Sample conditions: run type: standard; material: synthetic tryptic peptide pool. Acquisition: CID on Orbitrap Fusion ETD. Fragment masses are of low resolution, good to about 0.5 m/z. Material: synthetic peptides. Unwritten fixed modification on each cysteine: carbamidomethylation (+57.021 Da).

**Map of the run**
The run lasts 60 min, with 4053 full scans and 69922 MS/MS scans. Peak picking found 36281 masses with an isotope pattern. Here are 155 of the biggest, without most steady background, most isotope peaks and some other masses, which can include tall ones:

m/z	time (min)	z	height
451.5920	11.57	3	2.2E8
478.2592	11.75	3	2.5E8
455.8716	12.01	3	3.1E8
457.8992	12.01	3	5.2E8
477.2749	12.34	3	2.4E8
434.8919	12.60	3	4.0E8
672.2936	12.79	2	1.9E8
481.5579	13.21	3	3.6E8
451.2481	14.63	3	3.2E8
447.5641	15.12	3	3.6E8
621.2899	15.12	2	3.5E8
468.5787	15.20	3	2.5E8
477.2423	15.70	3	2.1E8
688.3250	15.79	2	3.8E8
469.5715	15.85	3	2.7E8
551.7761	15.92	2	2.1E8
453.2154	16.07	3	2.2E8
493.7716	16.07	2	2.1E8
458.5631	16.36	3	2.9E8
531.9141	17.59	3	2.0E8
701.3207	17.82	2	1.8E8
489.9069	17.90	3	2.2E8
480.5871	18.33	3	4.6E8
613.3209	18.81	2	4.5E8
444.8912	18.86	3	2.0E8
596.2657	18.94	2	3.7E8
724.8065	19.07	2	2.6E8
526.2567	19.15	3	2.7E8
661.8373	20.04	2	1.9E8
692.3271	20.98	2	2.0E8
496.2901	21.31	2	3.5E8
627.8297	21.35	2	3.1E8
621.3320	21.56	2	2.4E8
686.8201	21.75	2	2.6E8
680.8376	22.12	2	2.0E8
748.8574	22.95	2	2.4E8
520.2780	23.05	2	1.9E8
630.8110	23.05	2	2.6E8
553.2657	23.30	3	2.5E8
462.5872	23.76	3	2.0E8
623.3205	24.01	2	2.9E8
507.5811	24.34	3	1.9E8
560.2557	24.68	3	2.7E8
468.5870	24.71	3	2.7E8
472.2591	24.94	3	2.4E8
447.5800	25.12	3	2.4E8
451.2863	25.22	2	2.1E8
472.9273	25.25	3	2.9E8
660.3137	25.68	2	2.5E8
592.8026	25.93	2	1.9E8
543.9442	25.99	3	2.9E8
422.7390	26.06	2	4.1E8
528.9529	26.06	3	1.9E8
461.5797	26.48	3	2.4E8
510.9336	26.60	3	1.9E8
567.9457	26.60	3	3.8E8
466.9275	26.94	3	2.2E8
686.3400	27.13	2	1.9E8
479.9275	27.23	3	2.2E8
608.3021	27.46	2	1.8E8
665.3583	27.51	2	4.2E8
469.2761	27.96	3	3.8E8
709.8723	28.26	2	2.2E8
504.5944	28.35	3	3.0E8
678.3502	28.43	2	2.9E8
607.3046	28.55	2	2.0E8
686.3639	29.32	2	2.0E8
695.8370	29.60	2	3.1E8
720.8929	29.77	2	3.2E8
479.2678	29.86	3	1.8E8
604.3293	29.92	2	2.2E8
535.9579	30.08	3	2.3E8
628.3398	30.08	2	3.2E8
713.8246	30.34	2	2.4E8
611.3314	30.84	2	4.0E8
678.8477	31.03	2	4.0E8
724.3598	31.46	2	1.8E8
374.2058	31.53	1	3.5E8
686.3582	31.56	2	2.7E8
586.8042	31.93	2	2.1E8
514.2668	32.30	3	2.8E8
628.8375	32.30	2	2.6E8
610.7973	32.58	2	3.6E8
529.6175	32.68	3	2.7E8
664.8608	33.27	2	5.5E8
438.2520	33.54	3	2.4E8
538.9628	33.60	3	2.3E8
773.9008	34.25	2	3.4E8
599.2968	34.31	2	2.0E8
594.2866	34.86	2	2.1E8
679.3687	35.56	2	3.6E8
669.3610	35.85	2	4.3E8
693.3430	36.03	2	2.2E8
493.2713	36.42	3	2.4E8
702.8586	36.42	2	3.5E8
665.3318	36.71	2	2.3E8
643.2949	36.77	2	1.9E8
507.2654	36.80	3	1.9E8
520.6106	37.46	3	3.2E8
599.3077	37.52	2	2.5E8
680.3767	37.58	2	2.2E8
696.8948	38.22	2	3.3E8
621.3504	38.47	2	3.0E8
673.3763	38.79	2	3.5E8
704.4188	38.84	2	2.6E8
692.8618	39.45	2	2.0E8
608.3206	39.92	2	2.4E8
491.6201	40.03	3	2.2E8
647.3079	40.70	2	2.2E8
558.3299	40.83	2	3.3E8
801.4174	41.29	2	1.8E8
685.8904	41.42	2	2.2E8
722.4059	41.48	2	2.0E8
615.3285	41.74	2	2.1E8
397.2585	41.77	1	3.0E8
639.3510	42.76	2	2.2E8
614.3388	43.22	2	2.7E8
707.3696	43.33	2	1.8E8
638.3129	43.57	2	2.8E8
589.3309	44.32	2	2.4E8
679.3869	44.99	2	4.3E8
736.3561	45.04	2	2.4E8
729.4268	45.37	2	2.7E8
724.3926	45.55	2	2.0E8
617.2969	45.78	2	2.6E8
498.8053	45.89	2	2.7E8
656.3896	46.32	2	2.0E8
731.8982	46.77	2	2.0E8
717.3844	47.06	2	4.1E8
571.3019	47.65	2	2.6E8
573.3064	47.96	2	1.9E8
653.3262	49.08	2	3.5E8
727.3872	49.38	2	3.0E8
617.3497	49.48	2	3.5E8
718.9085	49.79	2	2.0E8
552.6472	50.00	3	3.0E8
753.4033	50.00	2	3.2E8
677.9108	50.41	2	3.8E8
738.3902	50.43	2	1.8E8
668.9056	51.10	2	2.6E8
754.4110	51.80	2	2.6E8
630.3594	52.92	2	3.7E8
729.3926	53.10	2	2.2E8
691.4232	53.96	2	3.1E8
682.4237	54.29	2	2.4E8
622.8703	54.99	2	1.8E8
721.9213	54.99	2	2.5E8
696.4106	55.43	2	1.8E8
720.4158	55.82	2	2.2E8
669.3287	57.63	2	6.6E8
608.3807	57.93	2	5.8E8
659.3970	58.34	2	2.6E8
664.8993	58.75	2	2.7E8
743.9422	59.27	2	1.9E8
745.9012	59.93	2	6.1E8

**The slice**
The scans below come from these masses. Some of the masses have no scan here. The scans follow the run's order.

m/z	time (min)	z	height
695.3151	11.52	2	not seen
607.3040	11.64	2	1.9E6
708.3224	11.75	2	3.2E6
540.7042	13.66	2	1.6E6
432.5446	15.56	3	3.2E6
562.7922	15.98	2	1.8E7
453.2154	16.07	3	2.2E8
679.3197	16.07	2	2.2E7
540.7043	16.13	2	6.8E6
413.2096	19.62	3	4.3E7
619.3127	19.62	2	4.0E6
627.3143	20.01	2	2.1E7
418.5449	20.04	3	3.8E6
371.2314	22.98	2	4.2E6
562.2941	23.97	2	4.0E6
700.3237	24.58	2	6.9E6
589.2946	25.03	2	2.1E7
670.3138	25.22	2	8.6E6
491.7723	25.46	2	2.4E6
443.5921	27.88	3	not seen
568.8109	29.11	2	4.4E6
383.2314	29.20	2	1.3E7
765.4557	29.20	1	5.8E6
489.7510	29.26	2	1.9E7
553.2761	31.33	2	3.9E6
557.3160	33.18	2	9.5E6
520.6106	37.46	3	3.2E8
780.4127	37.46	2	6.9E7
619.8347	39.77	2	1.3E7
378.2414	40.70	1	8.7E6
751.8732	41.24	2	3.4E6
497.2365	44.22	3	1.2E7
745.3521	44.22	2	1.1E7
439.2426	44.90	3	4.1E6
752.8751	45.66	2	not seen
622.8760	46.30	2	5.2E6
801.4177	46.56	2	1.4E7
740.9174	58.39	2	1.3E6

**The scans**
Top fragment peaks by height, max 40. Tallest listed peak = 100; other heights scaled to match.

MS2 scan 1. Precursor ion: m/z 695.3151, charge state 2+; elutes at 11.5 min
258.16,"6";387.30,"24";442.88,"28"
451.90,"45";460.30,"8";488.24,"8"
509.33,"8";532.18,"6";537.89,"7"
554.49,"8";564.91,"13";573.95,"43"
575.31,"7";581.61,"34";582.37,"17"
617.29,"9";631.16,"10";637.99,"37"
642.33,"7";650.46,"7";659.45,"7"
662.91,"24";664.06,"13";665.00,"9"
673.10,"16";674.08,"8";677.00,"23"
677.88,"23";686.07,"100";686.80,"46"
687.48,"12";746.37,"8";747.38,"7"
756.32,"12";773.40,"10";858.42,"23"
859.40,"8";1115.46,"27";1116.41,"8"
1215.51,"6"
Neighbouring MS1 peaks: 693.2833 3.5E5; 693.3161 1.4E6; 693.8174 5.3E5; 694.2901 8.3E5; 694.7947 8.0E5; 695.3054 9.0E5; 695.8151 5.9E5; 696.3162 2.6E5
Sequence: DAETDGPEKGDQK (prob. 99%)
Fragment ions:
258.16,y(2)-NH3+
532.18,b(5)+
537.89,y(10)++
575.31,y(5)+
637.99,y(12)++
858.42,y(8)+
859.40,y(8)+ iso1
1115.46,b(11)+
1116.41,b(11)+ iso1
1215.51,a(12)+

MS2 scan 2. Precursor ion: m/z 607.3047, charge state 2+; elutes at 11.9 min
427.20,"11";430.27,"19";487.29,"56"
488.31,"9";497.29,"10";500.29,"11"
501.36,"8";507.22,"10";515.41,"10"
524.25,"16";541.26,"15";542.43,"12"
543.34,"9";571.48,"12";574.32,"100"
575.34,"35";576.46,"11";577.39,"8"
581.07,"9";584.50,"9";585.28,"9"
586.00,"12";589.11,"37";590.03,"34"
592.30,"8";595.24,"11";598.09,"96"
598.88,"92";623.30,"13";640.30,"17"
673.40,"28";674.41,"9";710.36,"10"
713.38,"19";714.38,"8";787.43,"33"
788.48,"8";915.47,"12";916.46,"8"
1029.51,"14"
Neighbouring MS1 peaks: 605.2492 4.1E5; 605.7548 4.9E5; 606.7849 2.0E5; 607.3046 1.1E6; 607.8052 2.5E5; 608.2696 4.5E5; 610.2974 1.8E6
Sequence: PSNQNVSPSQR (prob. 99%)
Fragment ions:
427.20,b(4)+
487.29,y(4)+
488.31,y(4)+ iso1
515.41,y(9)++
524.25,b(5)-NH3+
541.26,b(5)+
574.32,y(5)+
575.34,y(5)+ iso1
598.09,precursor-H2O++
623.30,b(6)-NH3+
640.30,b(6)+
673.40,y(6)+
674.41,y(6)+ iso1
710.36,b(7)-NH3+
787.43,y(7)+
788.48,y(7)+ iso1
915.47,y(8)+
916.46,y(8)+ iso1
1029.51,y(9)+

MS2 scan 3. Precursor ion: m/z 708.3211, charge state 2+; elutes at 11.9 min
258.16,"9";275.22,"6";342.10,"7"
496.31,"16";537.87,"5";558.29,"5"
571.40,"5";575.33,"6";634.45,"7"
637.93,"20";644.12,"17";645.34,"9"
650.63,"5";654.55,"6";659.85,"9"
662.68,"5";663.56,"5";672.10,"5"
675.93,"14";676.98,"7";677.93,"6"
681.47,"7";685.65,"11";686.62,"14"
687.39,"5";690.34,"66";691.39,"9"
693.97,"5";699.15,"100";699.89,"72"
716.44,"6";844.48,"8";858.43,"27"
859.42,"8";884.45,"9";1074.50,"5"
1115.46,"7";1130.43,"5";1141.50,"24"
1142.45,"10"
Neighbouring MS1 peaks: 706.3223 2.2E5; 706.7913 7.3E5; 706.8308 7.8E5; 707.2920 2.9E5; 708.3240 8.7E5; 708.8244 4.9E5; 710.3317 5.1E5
Sequence: (+26)-DAETDGPEKGDQK (prob. 40%)
Fragment ions:
258.16,y(2)-NH3+
275.22,y(2)+
342.10,b(3)+
537.87,y(10)++
575.33,y(5)+
637.93,y(12)++
699.15,precursor-H2O++
858.43,y(8)+
859.42,y(8)+ iso1
1074.50,y(10)+
1141.50,b(11)+
1142.45,b(11)+ iso1

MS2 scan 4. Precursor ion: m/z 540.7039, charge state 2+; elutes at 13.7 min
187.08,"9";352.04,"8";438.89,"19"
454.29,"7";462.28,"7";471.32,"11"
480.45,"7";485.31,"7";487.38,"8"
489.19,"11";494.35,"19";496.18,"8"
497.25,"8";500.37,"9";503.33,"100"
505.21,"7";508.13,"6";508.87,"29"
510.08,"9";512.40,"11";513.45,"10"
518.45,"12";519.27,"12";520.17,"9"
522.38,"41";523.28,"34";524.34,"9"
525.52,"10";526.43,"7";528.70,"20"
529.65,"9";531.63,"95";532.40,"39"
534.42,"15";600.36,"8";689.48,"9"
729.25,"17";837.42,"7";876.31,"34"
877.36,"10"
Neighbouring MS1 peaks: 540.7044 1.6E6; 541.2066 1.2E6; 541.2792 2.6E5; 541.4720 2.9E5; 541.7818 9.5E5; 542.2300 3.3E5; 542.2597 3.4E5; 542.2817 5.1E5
Sequence: FHADEEM(ox)EG (prob. 98%)
Fragment ions:
187.08,y(2)-H2O+
352.04,y(3)+
438.89,b(7)++
471.32,b(4)+
503.33,b(8)++
531.63,precursor-H2O++
600.36,b(5)+
729.25,b(6)+
876.31,b(7)+
877.36,b(7)+ iso1

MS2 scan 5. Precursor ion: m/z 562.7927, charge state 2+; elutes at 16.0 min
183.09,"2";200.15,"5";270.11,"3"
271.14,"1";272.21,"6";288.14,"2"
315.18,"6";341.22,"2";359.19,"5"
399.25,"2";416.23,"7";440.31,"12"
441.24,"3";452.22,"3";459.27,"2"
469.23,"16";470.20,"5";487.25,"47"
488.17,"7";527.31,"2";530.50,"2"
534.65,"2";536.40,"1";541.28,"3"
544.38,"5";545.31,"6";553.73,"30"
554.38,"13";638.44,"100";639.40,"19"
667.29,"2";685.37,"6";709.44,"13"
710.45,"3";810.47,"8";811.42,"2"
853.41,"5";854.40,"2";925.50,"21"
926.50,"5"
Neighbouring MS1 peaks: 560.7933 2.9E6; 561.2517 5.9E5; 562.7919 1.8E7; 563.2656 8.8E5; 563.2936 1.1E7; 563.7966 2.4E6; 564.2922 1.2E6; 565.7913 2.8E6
Sequence: AQDTAPTPAPR (prob. 99%)
Fragment ions:
183.09,b(2)-NH3+
200.15,b(2)+
272.21,y(2)+
315.18,b(3)+
416.23,b(4)+
440.31,y(4)+
441.24,y(4)+ iso1
469.23,b(5)-H2O+
487.25,b(5)+
488.17,b(5)+ iso1
541.28,y(5)+
553.73,precursor-H2O++
638.44,y(6)+
639.40,y(6)+ iso1
667.29,b(7)-H2O+
685.37,b(7)+
709.44,y(7)+
710.45,y(7)+ iso1
810.47,y(8)+
811.42,y(8)+ iso1
853.41,b(9)+
854.40,b(9)+ iso1
925.50,y(9)+
926.50,y(9)+ iso1

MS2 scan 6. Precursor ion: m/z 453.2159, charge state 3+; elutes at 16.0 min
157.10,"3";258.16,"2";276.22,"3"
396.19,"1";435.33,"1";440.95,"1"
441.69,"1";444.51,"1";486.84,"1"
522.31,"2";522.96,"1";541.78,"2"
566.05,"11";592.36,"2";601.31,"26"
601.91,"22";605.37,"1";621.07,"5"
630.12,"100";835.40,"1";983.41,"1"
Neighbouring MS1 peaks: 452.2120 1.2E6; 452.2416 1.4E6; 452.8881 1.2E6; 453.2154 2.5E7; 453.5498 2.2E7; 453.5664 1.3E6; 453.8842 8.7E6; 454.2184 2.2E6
Sequence: VGASAHDDSLEEK (prob. 99%)
Fragment ions:
157.10,b(2)+
276.22,y(2)+
566.05,y(10)++
601.31,y(11)++
605.37,y(5)+
621.07,y(12)-H2O++
630.12,y(12)++
835.40,y(7)+

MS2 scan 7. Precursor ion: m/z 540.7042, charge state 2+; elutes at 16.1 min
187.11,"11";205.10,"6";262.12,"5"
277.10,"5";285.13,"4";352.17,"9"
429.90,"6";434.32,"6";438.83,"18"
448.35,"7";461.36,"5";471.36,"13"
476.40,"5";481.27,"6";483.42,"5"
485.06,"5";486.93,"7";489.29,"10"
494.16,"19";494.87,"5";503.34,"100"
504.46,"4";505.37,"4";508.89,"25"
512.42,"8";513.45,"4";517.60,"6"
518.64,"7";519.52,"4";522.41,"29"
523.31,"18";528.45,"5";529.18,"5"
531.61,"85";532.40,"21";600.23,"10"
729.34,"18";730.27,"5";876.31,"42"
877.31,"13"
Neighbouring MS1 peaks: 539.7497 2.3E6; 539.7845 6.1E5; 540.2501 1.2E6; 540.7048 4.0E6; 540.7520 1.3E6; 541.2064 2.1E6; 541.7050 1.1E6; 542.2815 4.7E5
Same precursor as scan 4, but 2 min later. Shared peaks include that scan's b(4)+, b(5)+, b(6)+, b(7)+, b(7)++, b(8)++ and y(3)+.
Sequence: FHADEEM(ox)EG (prob. 99%)
Fragment ions:
187.11,y(2)-H2O+
205.10,y(2)+
285.13,b(2)+
352.17,y(3)+
438.83,b(7)++
471.36,b(4)+
481.27,y(4)+
503.34,b(8)++
531.61,precursor-H2O++
600.23,b(5)+
729.34,b(6)+
730.27,b(6)+ iso1
876.31,b(7)+
877.31,b(7)+ iso1

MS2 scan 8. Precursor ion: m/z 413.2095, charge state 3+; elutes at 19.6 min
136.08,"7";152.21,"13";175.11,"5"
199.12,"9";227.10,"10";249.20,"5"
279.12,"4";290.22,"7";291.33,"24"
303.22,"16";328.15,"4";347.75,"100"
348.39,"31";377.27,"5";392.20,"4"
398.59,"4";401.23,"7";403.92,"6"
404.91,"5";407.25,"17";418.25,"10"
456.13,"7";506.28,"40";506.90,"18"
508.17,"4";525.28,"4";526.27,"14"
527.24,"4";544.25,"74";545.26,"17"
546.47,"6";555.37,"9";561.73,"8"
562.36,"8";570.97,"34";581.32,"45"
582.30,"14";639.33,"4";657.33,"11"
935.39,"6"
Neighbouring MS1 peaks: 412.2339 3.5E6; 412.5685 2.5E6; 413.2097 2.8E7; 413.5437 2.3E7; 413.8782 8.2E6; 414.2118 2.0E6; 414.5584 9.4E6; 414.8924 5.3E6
Sequence: PETTDIYDRK (prob. 99%)
Fragment ions:
136.08,imm. Y
152.21,y(2)++
199.12,a(2)+
227.10,b(2)+
291.33,y(4)++
303.22,y(2)+
328.15,b(3)+
347.75,y(5)++
407.25,precursor-H2O+++
418.25,y(3)+
506.28,y(8)++
526.27,b(5)-H2O+
527.24,b(5)-H2O+ iso1
544.25,b(5)+
545.26,b(5)+ iso1
570.97,y(9)++
581.32,y(4)+
582.30,y(4)+ iso1
639.33,b(6)-H2O+
657.33,b(6)+
935.39,b(8)+

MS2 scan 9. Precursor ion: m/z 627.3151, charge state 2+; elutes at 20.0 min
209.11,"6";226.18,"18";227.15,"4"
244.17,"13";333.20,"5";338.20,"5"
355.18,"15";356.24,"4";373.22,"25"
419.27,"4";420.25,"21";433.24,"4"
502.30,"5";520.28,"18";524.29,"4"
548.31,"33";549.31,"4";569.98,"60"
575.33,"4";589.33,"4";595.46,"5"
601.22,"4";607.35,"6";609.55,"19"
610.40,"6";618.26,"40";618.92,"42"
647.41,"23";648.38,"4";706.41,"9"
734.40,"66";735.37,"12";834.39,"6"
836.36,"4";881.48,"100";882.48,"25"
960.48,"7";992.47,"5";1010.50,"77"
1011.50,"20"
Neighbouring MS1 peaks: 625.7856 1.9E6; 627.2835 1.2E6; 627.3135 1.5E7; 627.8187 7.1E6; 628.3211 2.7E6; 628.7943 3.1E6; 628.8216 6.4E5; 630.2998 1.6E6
Sequence: DKEFSVQSSAR (prob. 99%)
Fragment ions:
226.18,b(2)-H2O+
244.17,b(2)+
333.20,y(3)+
355.18,b(3)-H2O+
373.22,b(3)+
420.25,y(4)+
502.30,b(4)-H2O+
520.28,b(4)+
548.31,y(5)+
549.31,y(5)+ iso1
569.98,y(10)++
589.33,b(5)-H2O+
607.35,b(5)+
618.26,precursor-H2O++
647.41,y(6)+
648.38,y(6)+ iso1
706.41,b(6)+
734.40,y(7)+
735.37,y(7)+ iso1
834.39,b(7)+
881.48,y(8)+
882.48,y(8)+ iso1
992.47,y(9)-H2O+
1010.50,y(9)+
1011.50,y(9)+ iso1

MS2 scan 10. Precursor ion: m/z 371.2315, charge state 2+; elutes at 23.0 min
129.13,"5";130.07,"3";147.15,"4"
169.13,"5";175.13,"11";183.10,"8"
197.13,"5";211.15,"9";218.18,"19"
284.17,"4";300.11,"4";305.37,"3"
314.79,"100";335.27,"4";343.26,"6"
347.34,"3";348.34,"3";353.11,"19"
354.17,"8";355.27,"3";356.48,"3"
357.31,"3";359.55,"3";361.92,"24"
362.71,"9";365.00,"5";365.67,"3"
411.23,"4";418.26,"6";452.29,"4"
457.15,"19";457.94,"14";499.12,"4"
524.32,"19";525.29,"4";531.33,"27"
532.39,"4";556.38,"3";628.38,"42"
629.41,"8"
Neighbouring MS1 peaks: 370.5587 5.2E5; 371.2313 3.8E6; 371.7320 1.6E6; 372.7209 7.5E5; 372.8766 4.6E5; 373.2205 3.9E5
Sequence: LPLSLAQ (prob. 99%)
Fragment ions:
129.13,y(1)-H2O+
147.15,y(1)+
183.10,a(2)+
211.15,b(2)+
218.18,y(2)+
411.23,b(4)+
418.26,y(4)+
524.32,b(5)+
525.29,b(5)+ iso1
531.33,y(5)+
532.39,y(5)+ iso1
628.38,y(6)+
629.41,y(6)+ iso1

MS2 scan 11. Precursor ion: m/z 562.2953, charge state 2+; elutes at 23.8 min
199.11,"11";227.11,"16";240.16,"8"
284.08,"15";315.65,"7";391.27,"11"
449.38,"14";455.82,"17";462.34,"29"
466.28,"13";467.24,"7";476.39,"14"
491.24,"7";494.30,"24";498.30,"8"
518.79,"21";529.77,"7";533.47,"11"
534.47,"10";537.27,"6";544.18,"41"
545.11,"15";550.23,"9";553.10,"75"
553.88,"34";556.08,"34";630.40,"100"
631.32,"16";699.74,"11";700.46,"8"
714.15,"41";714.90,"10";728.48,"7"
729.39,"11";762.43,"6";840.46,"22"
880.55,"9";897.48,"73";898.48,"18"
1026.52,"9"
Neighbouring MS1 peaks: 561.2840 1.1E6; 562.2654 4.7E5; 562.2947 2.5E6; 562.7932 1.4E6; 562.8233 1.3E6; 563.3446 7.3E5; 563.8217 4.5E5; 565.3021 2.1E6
Sequence: PEGPLPSSSPR (prob. 99%)
Fragment ions:
199.11,a(2)+
227.11,b(2)+
284.08,b(3)+
315.65,y(6)++
449.38,y(9)++
466.28,a(5)+
494.30,b(5)+
553.10,precursor-H2O++
630.40,y(6)+
631.32,y(6)+ iso1
840.46,y(8)+
880.55,y(9)-NH3+
897.48,y(9)+
898.48,y(9)+ iso1
1026.52,y(10)+

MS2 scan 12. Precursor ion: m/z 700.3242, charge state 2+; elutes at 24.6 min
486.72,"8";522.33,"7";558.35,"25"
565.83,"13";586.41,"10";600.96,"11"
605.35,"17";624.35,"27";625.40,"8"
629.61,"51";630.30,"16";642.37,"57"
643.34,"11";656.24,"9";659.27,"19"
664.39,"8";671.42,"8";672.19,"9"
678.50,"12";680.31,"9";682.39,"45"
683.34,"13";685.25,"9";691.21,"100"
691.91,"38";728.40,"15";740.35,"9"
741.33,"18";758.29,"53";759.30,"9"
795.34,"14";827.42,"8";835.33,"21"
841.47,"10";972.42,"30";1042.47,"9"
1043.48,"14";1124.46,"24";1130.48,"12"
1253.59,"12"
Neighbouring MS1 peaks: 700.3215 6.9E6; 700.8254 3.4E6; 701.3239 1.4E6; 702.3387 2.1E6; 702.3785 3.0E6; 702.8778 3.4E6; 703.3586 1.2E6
Relative to scan 6, the neutral mass is about 42.01 Da heavier. Recurring here: that scan's y(5)+, y(7)+ and y(10)++.
Sequence: (ac)-VGASAHDDSLEEK (prob. 85%)
Fragment ions:
486.72,y(8)++
522.33,y(9)++
565.83,y(10)++
605.35,y(5)+
629.61,y(12)++
680.31,b(7)+
691.21,precursor-H2O++
795.34,b(8)+
835.33,y(7)+
972.42,y(8)+
1043.48,y(9)+
1124.46,b(11)+
1130.48,y(10)+
1253.59,b(12)+

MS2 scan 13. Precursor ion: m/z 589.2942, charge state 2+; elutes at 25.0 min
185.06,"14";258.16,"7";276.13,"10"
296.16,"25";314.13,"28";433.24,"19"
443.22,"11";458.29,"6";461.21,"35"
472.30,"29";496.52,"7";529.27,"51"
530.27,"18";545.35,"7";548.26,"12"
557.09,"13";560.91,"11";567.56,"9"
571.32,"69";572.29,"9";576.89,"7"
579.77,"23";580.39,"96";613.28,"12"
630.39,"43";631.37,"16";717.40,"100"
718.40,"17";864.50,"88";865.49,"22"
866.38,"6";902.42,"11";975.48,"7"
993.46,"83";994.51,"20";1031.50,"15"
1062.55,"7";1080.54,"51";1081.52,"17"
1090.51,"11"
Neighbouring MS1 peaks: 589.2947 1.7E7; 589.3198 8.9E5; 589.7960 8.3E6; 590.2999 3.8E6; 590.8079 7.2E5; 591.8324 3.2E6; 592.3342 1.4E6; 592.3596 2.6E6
Sequence: PSEFSTGPVEK (prob. 99%)
Fragment ions:
185.06,b(2)+
258.16,y(2)-H2O+
276.13,y(2)+
296.16,b(3)-H2O+
314.13,b(3)+
433.24,a(4)+
443.22,b(4)-H2O+
461.21,b(4)+
472.30,y(4)+
529.27,y(5)+
548.26,b(5)+
580.39,precursor-H2O++
613.28,y(6)-NH3+
630.39,y(6)+
631.37,y(6)+ iso1
717.40,y(7)+
718.40,y(7)+ iso1
864.50,y(8)+
865.49,y(8)+ iso1
902.42,b(9)+
975.48,y(9)-H2O+
993.46,y(9)+
994.51,y(9)+ iso1
1031.50,b(10)+
1062.55,y(10)-H2O+
1080.54,y(10)+
1081.52,y(10)+ iso1

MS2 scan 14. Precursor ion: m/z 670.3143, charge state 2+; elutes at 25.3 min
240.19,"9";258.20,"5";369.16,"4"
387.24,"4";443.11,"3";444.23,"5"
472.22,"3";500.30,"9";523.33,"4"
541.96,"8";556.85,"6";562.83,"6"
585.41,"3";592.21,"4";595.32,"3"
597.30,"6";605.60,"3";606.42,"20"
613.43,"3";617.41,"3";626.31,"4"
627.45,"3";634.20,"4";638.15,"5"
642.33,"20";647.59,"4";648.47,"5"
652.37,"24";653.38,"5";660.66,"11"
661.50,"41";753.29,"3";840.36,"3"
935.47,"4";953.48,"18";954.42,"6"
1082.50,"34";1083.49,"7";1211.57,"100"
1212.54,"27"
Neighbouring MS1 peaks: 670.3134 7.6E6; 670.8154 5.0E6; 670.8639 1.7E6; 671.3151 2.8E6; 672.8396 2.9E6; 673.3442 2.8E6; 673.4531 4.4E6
Sequence: no confident match

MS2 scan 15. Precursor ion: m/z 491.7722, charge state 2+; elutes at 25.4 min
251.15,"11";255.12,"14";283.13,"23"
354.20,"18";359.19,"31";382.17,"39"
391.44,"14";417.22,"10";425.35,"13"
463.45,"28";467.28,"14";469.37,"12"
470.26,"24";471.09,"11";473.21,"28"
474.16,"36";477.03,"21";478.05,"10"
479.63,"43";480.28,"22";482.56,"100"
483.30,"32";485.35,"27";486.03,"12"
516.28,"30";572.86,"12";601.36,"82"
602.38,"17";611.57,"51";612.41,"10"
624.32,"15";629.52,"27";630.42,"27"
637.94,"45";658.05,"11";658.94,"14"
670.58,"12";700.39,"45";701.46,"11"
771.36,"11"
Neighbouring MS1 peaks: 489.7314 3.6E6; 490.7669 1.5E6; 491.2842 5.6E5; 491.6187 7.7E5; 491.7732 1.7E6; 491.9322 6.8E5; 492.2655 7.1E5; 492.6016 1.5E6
Sequence: GPGAVLESPR (prob. 99%)
Fragment ions:
255.12,a(4)+ or y(2)-NH3+
283.13,b(4)+
354.20,a(5)+
359.19,y(3)+
382.17,b(5)+
463.45,y(9)++
467.28,a(6)+
470.26,y(4)-H2O+
482.56,precursor-H2O++
601.36,y(5)+
602.38,y(5)+ iso1
624.32,b(7)+
700.39,y(6)+
701.46,y(6)+ iso1
771.36,y(7)+

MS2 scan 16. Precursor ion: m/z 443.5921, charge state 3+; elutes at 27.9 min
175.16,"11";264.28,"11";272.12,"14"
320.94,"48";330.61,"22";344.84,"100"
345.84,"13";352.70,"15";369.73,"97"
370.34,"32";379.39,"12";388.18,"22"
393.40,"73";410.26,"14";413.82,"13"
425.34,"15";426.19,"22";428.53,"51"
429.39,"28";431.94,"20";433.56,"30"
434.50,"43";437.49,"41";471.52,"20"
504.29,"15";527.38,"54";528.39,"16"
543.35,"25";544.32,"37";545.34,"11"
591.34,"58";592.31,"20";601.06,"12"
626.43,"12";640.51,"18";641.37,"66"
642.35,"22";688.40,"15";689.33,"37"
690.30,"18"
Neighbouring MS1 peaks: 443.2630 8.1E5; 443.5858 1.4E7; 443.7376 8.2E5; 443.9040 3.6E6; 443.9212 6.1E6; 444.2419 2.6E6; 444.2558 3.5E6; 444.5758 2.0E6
Sequence: KTVSSGELAT(-h2o)VVR (prob. 85%)
Fragment ions:
175.16,y(1)+
264.28,y(5)++
320.94,y(6)++
413.82,y(8)++
437.49,b(9)++
527.38,y(5)+
601.06,y(12)++
640.51,y(6)+
689.33,b(7)+
690.30,b(7)+ iso1

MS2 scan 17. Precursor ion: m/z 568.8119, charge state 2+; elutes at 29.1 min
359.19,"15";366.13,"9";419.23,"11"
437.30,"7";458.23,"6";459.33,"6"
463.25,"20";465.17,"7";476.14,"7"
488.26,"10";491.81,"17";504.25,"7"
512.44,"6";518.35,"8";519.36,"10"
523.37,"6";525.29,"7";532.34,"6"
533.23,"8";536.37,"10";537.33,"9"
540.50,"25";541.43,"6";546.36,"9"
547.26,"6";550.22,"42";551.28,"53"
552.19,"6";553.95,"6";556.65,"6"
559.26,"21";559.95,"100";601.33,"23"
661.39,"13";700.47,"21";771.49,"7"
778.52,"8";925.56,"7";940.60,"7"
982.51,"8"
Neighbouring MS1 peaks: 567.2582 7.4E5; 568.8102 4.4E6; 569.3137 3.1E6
Relative to scan 15, the neutral mass is about 154.08 Da heavier. Recurring here: scan 15's y(3)+, y(5)+, y(6)+, y(7)+ and y(9)++. Moved by the same mass: that scan's b(4)+ to 437.30 (b(6)+ here), b(5)+ to 536.37 (b(7)+ here), b(7)+ to 778.52 (b(9)+ here).
Sequence: GPGPGAVLESPR (prob. 99%)
Fragment ions:
359.19,y(3)+
366.13,b(5)+
419.23,b(6)-H2O+
437.30,b(6)+
463.25,y(9)++
488.26,y(4)+
491.81,y(10)++
518.35,b(7)-H2O+
536.37,b(7)+
540.50,y(11)++
559.95,precursor-H2O++
601.33,y(5)+
700.47,y(6)+
771.49,y(7)+
778.52,b(9)+
925.56,y(9)+
982.51,y(10)+

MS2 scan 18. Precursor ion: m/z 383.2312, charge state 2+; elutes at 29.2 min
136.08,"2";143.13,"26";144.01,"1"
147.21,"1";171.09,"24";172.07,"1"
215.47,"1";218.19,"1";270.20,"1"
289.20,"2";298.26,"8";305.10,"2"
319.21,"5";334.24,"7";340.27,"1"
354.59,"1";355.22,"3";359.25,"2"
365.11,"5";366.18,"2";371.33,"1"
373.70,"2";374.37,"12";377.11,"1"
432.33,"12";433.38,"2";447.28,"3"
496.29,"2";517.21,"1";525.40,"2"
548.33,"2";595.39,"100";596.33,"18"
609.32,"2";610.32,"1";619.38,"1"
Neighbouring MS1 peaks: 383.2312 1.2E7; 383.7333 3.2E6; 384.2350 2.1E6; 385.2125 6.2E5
Sequence: GLYLTAK (prob. 99%)
Fragment ions:
136.08,imm. Y
143.13,a(2)+
171.09,b(2)+
289.20,y(5)-H2O++
298.26,y(5)++
319.21,y(3)+
334.24,b(3)+
374.37,precursor-H2O++
432.33,y(4)+
433.38,y(4)+ iso1
447.28,b(4)+
595.39,y(5)+
596.33,y(5)+ iso1

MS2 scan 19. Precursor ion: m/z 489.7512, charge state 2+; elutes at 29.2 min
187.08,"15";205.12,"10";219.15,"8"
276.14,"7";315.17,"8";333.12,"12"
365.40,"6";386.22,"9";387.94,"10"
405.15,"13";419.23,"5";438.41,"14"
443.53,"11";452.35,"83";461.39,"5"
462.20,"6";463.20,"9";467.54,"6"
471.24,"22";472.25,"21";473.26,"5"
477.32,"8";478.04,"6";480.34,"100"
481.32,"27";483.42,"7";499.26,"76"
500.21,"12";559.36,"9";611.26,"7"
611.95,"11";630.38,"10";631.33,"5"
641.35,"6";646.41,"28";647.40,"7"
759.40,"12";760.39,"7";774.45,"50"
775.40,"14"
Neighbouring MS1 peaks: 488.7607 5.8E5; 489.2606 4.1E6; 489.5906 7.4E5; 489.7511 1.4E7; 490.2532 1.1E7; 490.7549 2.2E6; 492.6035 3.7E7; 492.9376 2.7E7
Sequence: KADAIFQEG (prob. 99%)
Fragment ions:
187.08,y(2)-H2O+
205.12,y(2)+
315.17,b(3)+
333.12,y(3)+
386.22,b(4)+
387.94,b(7)++
452.35,b(8)++
462.20,y(4)-H2O+
463.20,y(4)-NH3+
480.34,y(4)+
499.26,b(5)+
500.21,b(5)+ iso1
646.41,b(6)+
774.45,b(7)+
775.40,b(7)+ iso1

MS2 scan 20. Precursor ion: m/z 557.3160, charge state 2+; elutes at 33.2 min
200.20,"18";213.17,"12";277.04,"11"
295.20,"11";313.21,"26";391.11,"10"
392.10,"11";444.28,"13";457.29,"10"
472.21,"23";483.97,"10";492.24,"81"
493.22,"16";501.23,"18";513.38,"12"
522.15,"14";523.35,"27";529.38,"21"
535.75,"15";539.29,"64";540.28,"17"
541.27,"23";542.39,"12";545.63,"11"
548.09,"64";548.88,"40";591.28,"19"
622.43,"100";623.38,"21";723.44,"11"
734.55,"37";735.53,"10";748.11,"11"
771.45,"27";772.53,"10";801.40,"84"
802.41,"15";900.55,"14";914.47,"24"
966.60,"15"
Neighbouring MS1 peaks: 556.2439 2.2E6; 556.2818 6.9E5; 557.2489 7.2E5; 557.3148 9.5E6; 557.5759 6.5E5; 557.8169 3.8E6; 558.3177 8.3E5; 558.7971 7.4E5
Sequence: AKIPLVTNEE (prob. 99%)
Fragment ions:
200.20,b(2)+
277.04,y(2)+
295.20,b(3)-H2O+
313.21,b(3)+
391.11,y(3)+
483.97,b(9)++
492.24,y(4)+
493.22,y(4)+ iso1
523.35,b(5)+
548.09,precursor-H2O++
591.28,y(5)+
622.43,b(6)+
623.38,b(6)+ iso1
723.44,b(7)+
801.40,y(7)+
802.41,y(7)+ iso1
914.47,y(8)+
966.60,b(9)+

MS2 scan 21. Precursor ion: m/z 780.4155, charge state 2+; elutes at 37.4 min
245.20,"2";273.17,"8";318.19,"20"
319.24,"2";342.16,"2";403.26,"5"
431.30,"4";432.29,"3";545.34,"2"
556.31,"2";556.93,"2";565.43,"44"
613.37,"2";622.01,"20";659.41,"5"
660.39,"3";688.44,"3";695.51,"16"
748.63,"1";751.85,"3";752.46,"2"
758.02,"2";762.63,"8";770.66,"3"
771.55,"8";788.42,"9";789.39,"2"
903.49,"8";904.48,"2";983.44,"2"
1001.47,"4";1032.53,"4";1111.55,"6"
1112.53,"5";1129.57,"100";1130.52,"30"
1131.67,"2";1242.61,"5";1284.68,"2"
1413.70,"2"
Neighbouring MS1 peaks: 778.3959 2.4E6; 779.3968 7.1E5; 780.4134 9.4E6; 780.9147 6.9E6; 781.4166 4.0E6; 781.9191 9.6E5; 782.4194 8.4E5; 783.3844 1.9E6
Sequence: GLFLPEDENLREK (prob. 99%)
Fragment ions:
318.19,b(3)+
403.26,a(4)+
431.30,b(4)+
432.29,y(3)+
545.34,y(4)+
565.43,y(9)++
622.01,y(10)++
659.41,y(5)+
695.51,y(11)++
751.85,y(12)++
788.42,y(6)+
789.39,y(6)+ iso1
903.49,y(7)+
904.48,y(7)+ iso1
1032.53,y(8)+
1129.57,y(9)+
1130.52,y(9)+ iso1
1242.61,y(10)+
1284.68,b(11)+
1413.70,b(12)+

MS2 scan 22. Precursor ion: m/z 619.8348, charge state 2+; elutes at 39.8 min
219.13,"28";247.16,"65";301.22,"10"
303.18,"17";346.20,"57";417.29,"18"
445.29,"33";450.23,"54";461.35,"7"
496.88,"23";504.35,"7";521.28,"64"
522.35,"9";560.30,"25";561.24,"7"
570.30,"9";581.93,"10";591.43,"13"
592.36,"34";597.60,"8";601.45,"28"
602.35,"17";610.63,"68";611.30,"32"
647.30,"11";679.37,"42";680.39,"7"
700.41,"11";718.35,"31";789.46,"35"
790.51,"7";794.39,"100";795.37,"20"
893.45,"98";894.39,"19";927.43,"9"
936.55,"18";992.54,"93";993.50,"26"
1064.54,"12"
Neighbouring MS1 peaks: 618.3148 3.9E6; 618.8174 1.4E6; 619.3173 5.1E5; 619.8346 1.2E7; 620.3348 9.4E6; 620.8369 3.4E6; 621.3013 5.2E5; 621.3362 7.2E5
Sequence: VFVVDSAAFQR (prob. 99%)
Fragment ions:
219.13,a(2)+
247.16,b(2)+
303.18,y(2)+
346.20,b(3)+
417.29,a(4)+
445.29,b(4)+
450.23,y(3)+
496.88,y(9)++
504.35,y(4)-NH3+
521.28,y(4)+
522.35,y(4)+ iso1
560.30,b(5)+
561.24,b(5)+ iso1
570.30,y(10)++
592.36,y(5)+
610.63,precursor-H2O++
647.30,b(6)+
679.37,y(6)+
680.39,y(6)+ iso1
700.41,b(7)-H2O+
718.35,b(7)+
789.46,b(8)+
790.51,b(8)+ iso1
794.39,y(7)+
795.37,y(7)+ iso1
893.45,y(8)+
894.39,y(8)+ iso1
936.55,b(9)+
992.54,y(9)+
993.50,y(9)+ iso1
1064.54,b(10)+

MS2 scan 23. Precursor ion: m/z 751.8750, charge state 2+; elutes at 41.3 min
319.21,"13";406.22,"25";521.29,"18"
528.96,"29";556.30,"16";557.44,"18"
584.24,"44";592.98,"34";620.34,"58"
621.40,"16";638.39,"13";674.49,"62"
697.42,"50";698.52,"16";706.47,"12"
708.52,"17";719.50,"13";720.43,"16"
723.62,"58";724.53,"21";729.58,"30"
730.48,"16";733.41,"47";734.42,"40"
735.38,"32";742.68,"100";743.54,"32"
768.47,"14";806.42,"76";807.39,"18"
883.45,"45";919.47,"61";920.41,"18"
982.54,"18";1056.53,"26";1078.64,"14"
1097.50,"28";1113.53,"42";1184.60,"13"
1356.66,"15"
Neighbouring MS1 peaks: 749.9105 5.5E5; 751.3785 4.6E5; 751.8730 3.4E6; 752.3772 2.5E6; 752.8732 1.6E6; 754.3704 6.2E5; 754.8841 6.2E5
Sequence: (ac)-IYAGHLADVDCVK (prob. 85%)
Fragment ions:
319.21,b(2)+
406.22,y(3)+
521.29,y(4)+
528.96,y(9)++
556.30,a(5)+
557.44,y(10)++
584.24,b(5)+
592.98,y(11)++
620.34,y(5)+
621.40,y(5)+ iso1
674.49,y(12)++
697.42,b(6)+
698.52,b(6)+ iso1
735.38,y(6)+
742.68,precursor-H2O++
768.47,b(7)+
806.42,y(7)+
807.39,y(7)+ iso1
883.45,b(8)+
919.47,y(8)+
920.41,y(8)+ iso1
982.54,b(9)+
1056.53,y(9)+
1097.50,b(10)+
1113.53,y(10)+
1184.60,y(11)+
1356.66,b(12)+

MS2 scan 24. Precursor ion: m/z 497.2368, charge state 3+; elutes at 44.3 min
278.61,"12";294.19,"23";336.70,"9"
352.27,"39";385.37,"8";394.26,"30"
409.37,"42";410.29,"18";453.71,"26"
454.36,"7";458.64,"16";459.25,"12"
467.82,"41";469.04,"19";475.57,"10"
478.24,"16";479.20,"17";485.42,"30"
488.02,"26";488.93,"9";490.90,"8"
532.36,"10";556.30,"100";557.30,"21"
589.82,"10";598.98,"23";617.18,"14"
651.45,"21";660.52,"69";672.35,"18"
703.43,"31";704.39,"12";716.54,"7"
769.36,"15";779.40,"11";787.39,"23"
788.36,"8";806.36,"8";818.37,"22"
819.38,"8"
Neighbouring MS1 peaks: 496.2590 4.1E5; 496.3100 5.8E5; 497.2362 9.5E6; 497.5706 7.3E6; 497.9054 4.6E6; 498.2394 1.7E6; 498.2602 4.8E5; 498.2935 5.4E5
Sequence: GLKDEEDFFDFK (prob. 99%)
Fragment ions:
294.19,y(2)+
336.70,b(6)++
352.27,y(5)++
385.37,b(7)-H2O++
394.26,b(7)++
409.37,y(3)+
467.82,b(8)++
532.36,b(9)-H2O++
556.30,y(4)+
557.30,y(4)+ iso1
589.82,b(10)-H2O++
598.98,b(10)++
660.52,y(10)++
672.35,b(6)+ or b(11)++
703.43,y(5)+
704.39,y(5)+ iso1
769.36,b(7)-H2O+
787.39,b(7)+
788.36,b(7)+ iso1
818.37,y(6)+
819.38,y(6)+ iso1

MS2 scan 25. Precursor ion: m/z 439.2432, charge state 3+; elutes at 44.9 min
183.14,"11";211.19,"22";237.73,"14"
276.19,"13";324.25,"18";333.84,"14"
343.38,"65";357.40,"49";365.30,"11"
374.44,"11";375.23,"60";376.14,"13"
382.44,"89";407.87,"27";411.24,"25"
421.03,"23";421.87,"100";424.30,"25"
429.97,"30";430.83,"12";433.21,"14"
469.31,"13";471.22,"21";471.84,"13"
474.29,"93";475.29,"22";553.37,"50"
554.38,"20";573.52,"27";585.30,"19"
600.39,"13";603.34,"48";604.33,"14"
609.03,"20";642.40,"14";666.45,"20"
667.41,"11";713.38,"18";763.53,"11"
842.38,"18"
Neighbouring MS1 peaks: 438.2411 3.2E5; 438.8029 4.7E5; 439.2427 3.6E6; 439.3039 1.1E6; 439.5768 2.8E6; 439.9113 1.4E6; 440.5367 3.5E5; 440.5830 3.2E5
Sequence: AFHIPFEVVEK (prob. 99%)
Fragment ions:
237.73,y(4)++
276.19,y(2)+
357.40,b(6)++
375.23,y(3)+
376.14,y(3)+ iso1
421.87,b(7)++
424.30,y(7)++
433.21,precursor-H2O+++
469.31,b(4)+
471.22,b(8)++
474.29,y(4)+
475.29,y(4)+ iso1
585.30,b(10)++ or y(5)-H2O+
603.34,y(5)+
604.33,y(5)+ iso1
713.38,b(6)+
842.38,b(7)+

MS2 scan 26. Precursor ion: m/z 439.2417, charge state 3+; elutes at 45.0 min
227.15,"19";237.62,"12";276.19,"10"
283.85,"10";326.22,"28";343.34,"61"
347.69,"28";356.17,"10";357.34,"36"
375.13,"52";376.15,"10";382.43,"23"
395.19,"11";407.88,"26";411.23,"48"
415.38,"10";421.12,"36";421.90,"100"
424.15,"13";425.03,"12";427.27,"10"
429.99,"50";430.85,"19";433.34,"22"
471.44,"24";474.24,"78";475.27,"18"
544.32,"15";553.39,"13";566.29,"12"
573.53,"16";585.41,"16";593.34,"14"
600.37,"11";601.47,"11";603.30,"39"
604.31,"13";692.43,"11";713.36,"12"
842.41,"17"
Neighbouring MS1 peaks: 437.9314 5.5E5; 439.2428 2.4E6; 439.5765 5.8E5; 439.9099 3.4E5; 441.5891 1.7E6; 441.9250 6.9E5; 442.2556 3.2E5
Same precursor as scan 25 and at about the same time. Recurring here: that scan's b(7)++, b(8)++, y(2)+, y(3)+, y(4)+, y(4)++, y(5)+ and y(7)++.
Sequence: AFHIPFEVVEK (prob. 99%)
Fragment ions:
237.62,y(4)++
276.19,y(2)+
283.85,b(5)++
356.17,b(3)+
357.34,b(6)++
375.13,y(3)+
376.15,y(3)+ iso1
421.90,b(7)++
424.15,y(7)++
433.34,precursor-H2O+++
471.44,b(8)++
474.24,y(4)+
475.27,y(4)+ iso1
566.29,b(5)+
585.41,b(10)++
603.30,y(5)+
604.31,y(5)+ iso1
713.36,b(6)+
842.41,b(7)+

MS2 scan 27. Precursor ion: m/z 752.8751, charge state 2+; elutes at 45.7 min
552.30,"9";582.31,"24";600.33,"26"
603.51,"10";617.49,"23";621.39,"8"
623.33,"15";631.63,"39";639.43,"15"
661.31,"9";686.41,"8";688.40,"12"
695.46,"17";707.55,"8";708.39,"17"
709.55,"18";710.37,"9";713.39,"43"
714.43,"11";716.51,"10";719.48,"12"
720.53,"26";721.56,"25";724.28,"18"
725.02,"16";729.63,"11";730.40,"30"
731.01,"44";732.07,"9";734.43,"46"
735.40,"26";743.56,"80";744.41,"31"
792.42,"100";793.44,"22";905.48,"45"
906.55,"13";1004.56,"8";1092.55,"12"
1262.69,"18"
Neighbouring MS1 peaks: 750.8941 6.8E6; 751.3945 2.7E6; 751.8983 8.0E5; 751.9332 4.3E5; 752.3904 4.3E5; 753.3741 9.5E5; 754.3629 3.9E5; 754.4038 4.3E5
Sequence: (ac)-SIVEELCAWVEK (prob. 25%)
Fragment ions:
582.31,b(5)-H2O+
600.33,b(5)+
688.40,y(11)++
695.46,b(6)-H2O+
713.39,b(6)+
714.43,b(6)+ iso1
743.56,precursor-H2O++
792.42,y(6)+
793.44,y(6)+ iso1
905.48,y(7)+
906.55,y(7)+ iso1
1262.69,y(10)+

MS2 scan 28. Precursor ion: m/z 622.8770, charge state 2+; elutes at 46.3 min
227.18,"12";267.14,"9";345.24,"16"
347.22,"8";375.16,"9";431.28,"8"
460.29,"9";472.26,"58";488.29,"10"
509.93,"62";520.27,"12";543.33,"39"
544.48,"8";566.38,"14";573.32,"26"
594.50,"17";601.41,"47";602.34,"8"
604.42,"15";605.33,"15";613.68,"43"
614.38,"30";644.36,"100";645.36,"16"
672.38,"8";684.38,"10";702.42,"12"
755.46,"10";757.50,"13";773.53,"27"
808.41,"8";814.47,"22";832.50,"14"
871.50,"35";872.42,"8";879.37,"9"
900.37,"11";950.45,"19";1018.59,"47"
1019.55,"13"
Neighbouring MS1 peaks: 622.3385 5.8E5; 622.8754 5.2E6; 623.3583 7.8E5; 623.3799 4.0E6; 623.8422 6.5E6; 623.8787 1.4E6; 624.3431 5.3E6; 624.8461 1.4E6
Sequence: LFIGGITAPTVR (prob. 50%); else LIFGGITAPTVR (prob. 50%)
These differ by one swap of neighbours.
Fragment ions for the leading candidate:
375.16,y(3)+
431.28,b(4)+
460.29,a(5)+
472.26,y(4)+
488.29,b(5)+
543.33,y(5)+
544.48,y(5)+ iso1
566.38,y(11)++
601.41,b(6)+
602.34,b(6)+ iso1
613.68,precursor-H2O++
644.36,y(6)+
645.36,y(6)+ iso1
684.38,b(7)-H2O+
702.42,b(7)+
755.46,b(8)-H2O+
757.50,y(7)+
773.53,b(8)+
814.47,y(8)+
871.50,y(9)+
872.42,y(9)+ iso1

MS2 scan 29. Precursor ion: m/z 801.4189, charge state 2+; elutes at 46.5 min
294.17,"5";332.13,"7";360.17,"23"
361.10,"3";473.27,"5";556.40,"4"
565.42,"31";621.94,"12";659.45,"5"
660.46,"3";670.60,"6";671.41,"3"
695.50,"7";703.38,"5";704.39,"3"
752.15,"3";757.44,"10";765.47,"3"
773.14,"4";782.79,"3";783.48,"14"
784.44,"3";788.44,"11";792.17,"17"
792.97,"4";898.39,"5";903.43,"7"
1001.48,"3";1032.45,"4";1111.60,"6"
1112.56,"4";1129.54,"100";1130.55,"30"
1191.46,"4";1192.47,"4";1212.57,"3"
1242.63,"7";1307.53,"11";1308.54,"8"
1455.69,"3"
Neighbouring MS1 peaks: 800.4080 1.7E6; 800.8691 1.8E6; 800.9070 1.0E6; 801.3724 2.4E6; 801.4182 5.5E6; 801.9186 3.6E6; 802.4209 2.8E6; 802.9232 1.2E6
Relative to scan 21, the neutral mass is about 42.01 Da heavier. The peaks in common include scan 21's y(6)+, y(7)+, y(8)+, y(9)+, y(9)++, y(10)+, y(10)++ and y(11)++. Shifted by that mass: that scan's b(3)+ to 360.17, b(4)+ to 473.27, b(12)+ to 1455.69.
Sequence: (ac)-GLFLPEDENLREK (prob. 85%)
Fragment ions:
332.13,a(3)+
360.17,b(3)+
361.10,b(3)+ iso1
473.27,b(4)+
556.40,y(9)-H2O++
565.42,y(9)++
621.94,y(10)++
659.45,y(5)+
695.50,y(11)++
788.44,y(6)+
792.17,precursor-H2O++
903.43,y(7)+
1032.45,y(8)+
1111.60,y(9)-H2O+
1129.54,y(9)+
1130.55,y(9)+ iso1
1242.63,y(10)+
1455.69,b(12)+

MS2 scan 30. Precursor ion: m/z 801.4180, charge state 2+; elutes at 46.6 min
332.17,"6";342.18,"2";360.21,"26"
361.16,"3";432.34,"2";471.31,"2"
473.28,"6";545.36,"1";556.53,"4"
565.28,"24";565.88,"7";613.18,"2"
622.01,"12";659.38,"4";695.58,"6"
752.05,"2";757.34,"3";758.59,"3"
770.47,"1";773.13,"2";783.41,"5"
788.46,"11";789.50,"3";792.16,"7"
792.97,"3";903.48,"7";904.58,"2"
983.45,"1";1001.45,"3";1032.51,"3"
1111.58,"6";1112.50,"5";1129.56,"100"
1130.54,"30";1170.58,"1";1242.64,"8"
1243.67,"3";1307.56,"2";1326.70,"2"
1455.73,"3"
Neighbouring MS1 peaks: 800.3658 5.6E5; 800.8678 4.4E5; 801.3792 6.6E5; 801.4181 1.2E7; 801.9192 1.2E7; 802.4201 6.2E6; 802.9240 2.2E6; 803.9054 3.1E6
Same precursor as scan 29 and at about the same time. Shared peaks include that scan's y(6)+, y(7)+, y(8)+, y(9)+, y(9)++, y(10)+, y(10)++ and y(11)++.
Sequence: (ac)-GLFLPEDENLREK (prob. 85%)
Fragment ions:
332.17,a(3)+
342.18,b(3)-H2O+
360.21,b(3)+
361.16,b(3)+ iso1
432.34,y(3)+
473.28,b(4)+
545.36,y(4)+
565.28,y(9)++
622.01,y(10)++
659.38,y(5)+
695.58,y(11)++
752.05,y(12)++
770.47,y(6)-H2O+
788.46,y(6)+
789.50,y(6)+ iso1
903.48,y(7)+
904.58,y(7)+ iso1
1032.51,y(8)+
1111.58,y(9)-H2O+
1129.56,y(9)+
1130.54,y(9)+ iso1
1170.58,b(10)+
1242.64,y(10)+
1243.67,y(10)+ iso1
1326.70,b(11)+
1455.73,b(12)+

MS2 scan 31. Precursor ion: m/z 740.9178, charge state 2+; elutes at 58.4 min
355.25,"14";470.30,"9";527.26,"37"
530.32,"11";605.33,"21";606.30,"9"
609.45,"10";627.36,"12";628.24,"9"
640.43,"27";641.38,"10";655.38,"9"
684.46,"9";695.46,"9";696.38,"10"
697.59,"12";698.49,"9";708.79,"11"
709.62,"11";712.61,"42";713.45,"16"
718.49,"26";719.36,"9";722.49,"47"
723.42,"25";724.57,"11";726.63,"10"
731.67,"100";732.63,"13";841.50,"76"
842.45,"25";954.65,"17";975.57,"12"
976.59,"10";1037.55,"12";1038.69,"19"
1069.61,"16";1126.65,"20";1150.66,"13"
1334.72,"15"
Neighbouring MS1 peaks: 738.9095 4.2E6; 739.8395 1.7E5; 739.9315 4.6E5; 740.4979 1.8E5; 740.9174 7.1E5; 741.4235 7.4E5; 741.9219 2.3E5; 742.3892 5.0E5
Sequence: (ac)-AQLGDLPWQVAIK (prob. 90%)
Fragment ions:
355.25,b(3)+
527.26,b(5)+
640.43,b(6)+
641.38,b(6)+ iso1
684.46,y(12)++
731.67,precursor-H2O++
841.50,y(7)+
842.45,y(7)+ iso1
954.65,y(8)+
1069.61,y(9)+
1126.65,y(10)+
1150.66,b(10)+
1334.72,b(12)+

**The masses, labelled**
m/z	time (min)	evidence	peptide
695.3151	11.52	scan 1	DAETDGPEKGDQK
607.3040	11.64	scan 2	PSNQNVSPSQR
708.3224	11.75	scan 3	(+26)-DAETDGPEKGDQK (only a guess)
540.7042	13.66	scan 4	FHADEEM(ox)EG
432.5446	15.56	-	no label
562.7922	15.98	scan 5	AQDTAPTPAPR
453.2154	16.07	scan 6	VGASAHDDSLEEK
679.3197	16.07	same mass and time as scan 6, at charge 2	VGASAHDDSLEEK
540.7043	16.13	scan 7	FHADEEM(ox)EG
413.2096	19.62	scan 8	PETTDIYDRK
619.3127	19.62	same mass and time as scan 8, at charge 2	PETTDIYDRK
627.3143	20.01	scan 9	DKEFSVQSSAR
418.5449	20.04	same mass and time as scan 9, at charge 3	DKEFSVQSSAR
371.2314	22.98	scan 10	LPLSLAQ
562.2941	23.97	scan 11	PEGPLPSSSPR
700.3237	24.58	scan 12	(ac)-VGASAHDDSLEEK
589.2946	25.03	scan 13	PSEFSTGPVEK
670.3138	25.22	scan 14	no label
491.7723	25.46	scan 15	GPGAVLESPR
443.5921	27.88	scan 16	KTVSSGELAT(-h2o)VVR
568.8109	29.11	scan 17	GPGPGAVLESPR
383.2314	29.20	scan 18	GLYLTAK
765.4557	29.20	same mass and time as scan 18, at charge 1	GLYLTAK
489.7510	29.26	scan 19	KADAIFQEG
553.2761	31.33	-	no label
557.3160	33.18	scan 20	AKIPLVTNEE
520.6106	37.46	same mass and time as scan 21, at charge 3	GLFLPEDENLREK
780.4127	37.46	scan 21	GLFLPEDENLREK
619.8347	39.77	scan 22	VFVVDSAAFQR
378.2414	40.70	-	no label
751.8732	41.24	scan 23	(ac)-IYAGHLADVDCVK
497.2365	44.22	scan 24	GLKDEEDFFDFK
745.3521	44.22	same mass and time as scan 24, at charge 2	GLKDEEDFFDFK
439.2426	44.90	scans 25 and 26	AFHIPFEVVEK
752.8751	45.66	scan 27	(ac)-SIVEELCAWVEK (only a guess)
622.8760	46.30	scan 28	LFIGGITAPTVR (uncertain)
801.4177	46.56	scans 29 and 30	(ac)-GLFLPEDENLREK
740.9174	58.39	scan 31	(ac)-AQLGDLPWQVAIK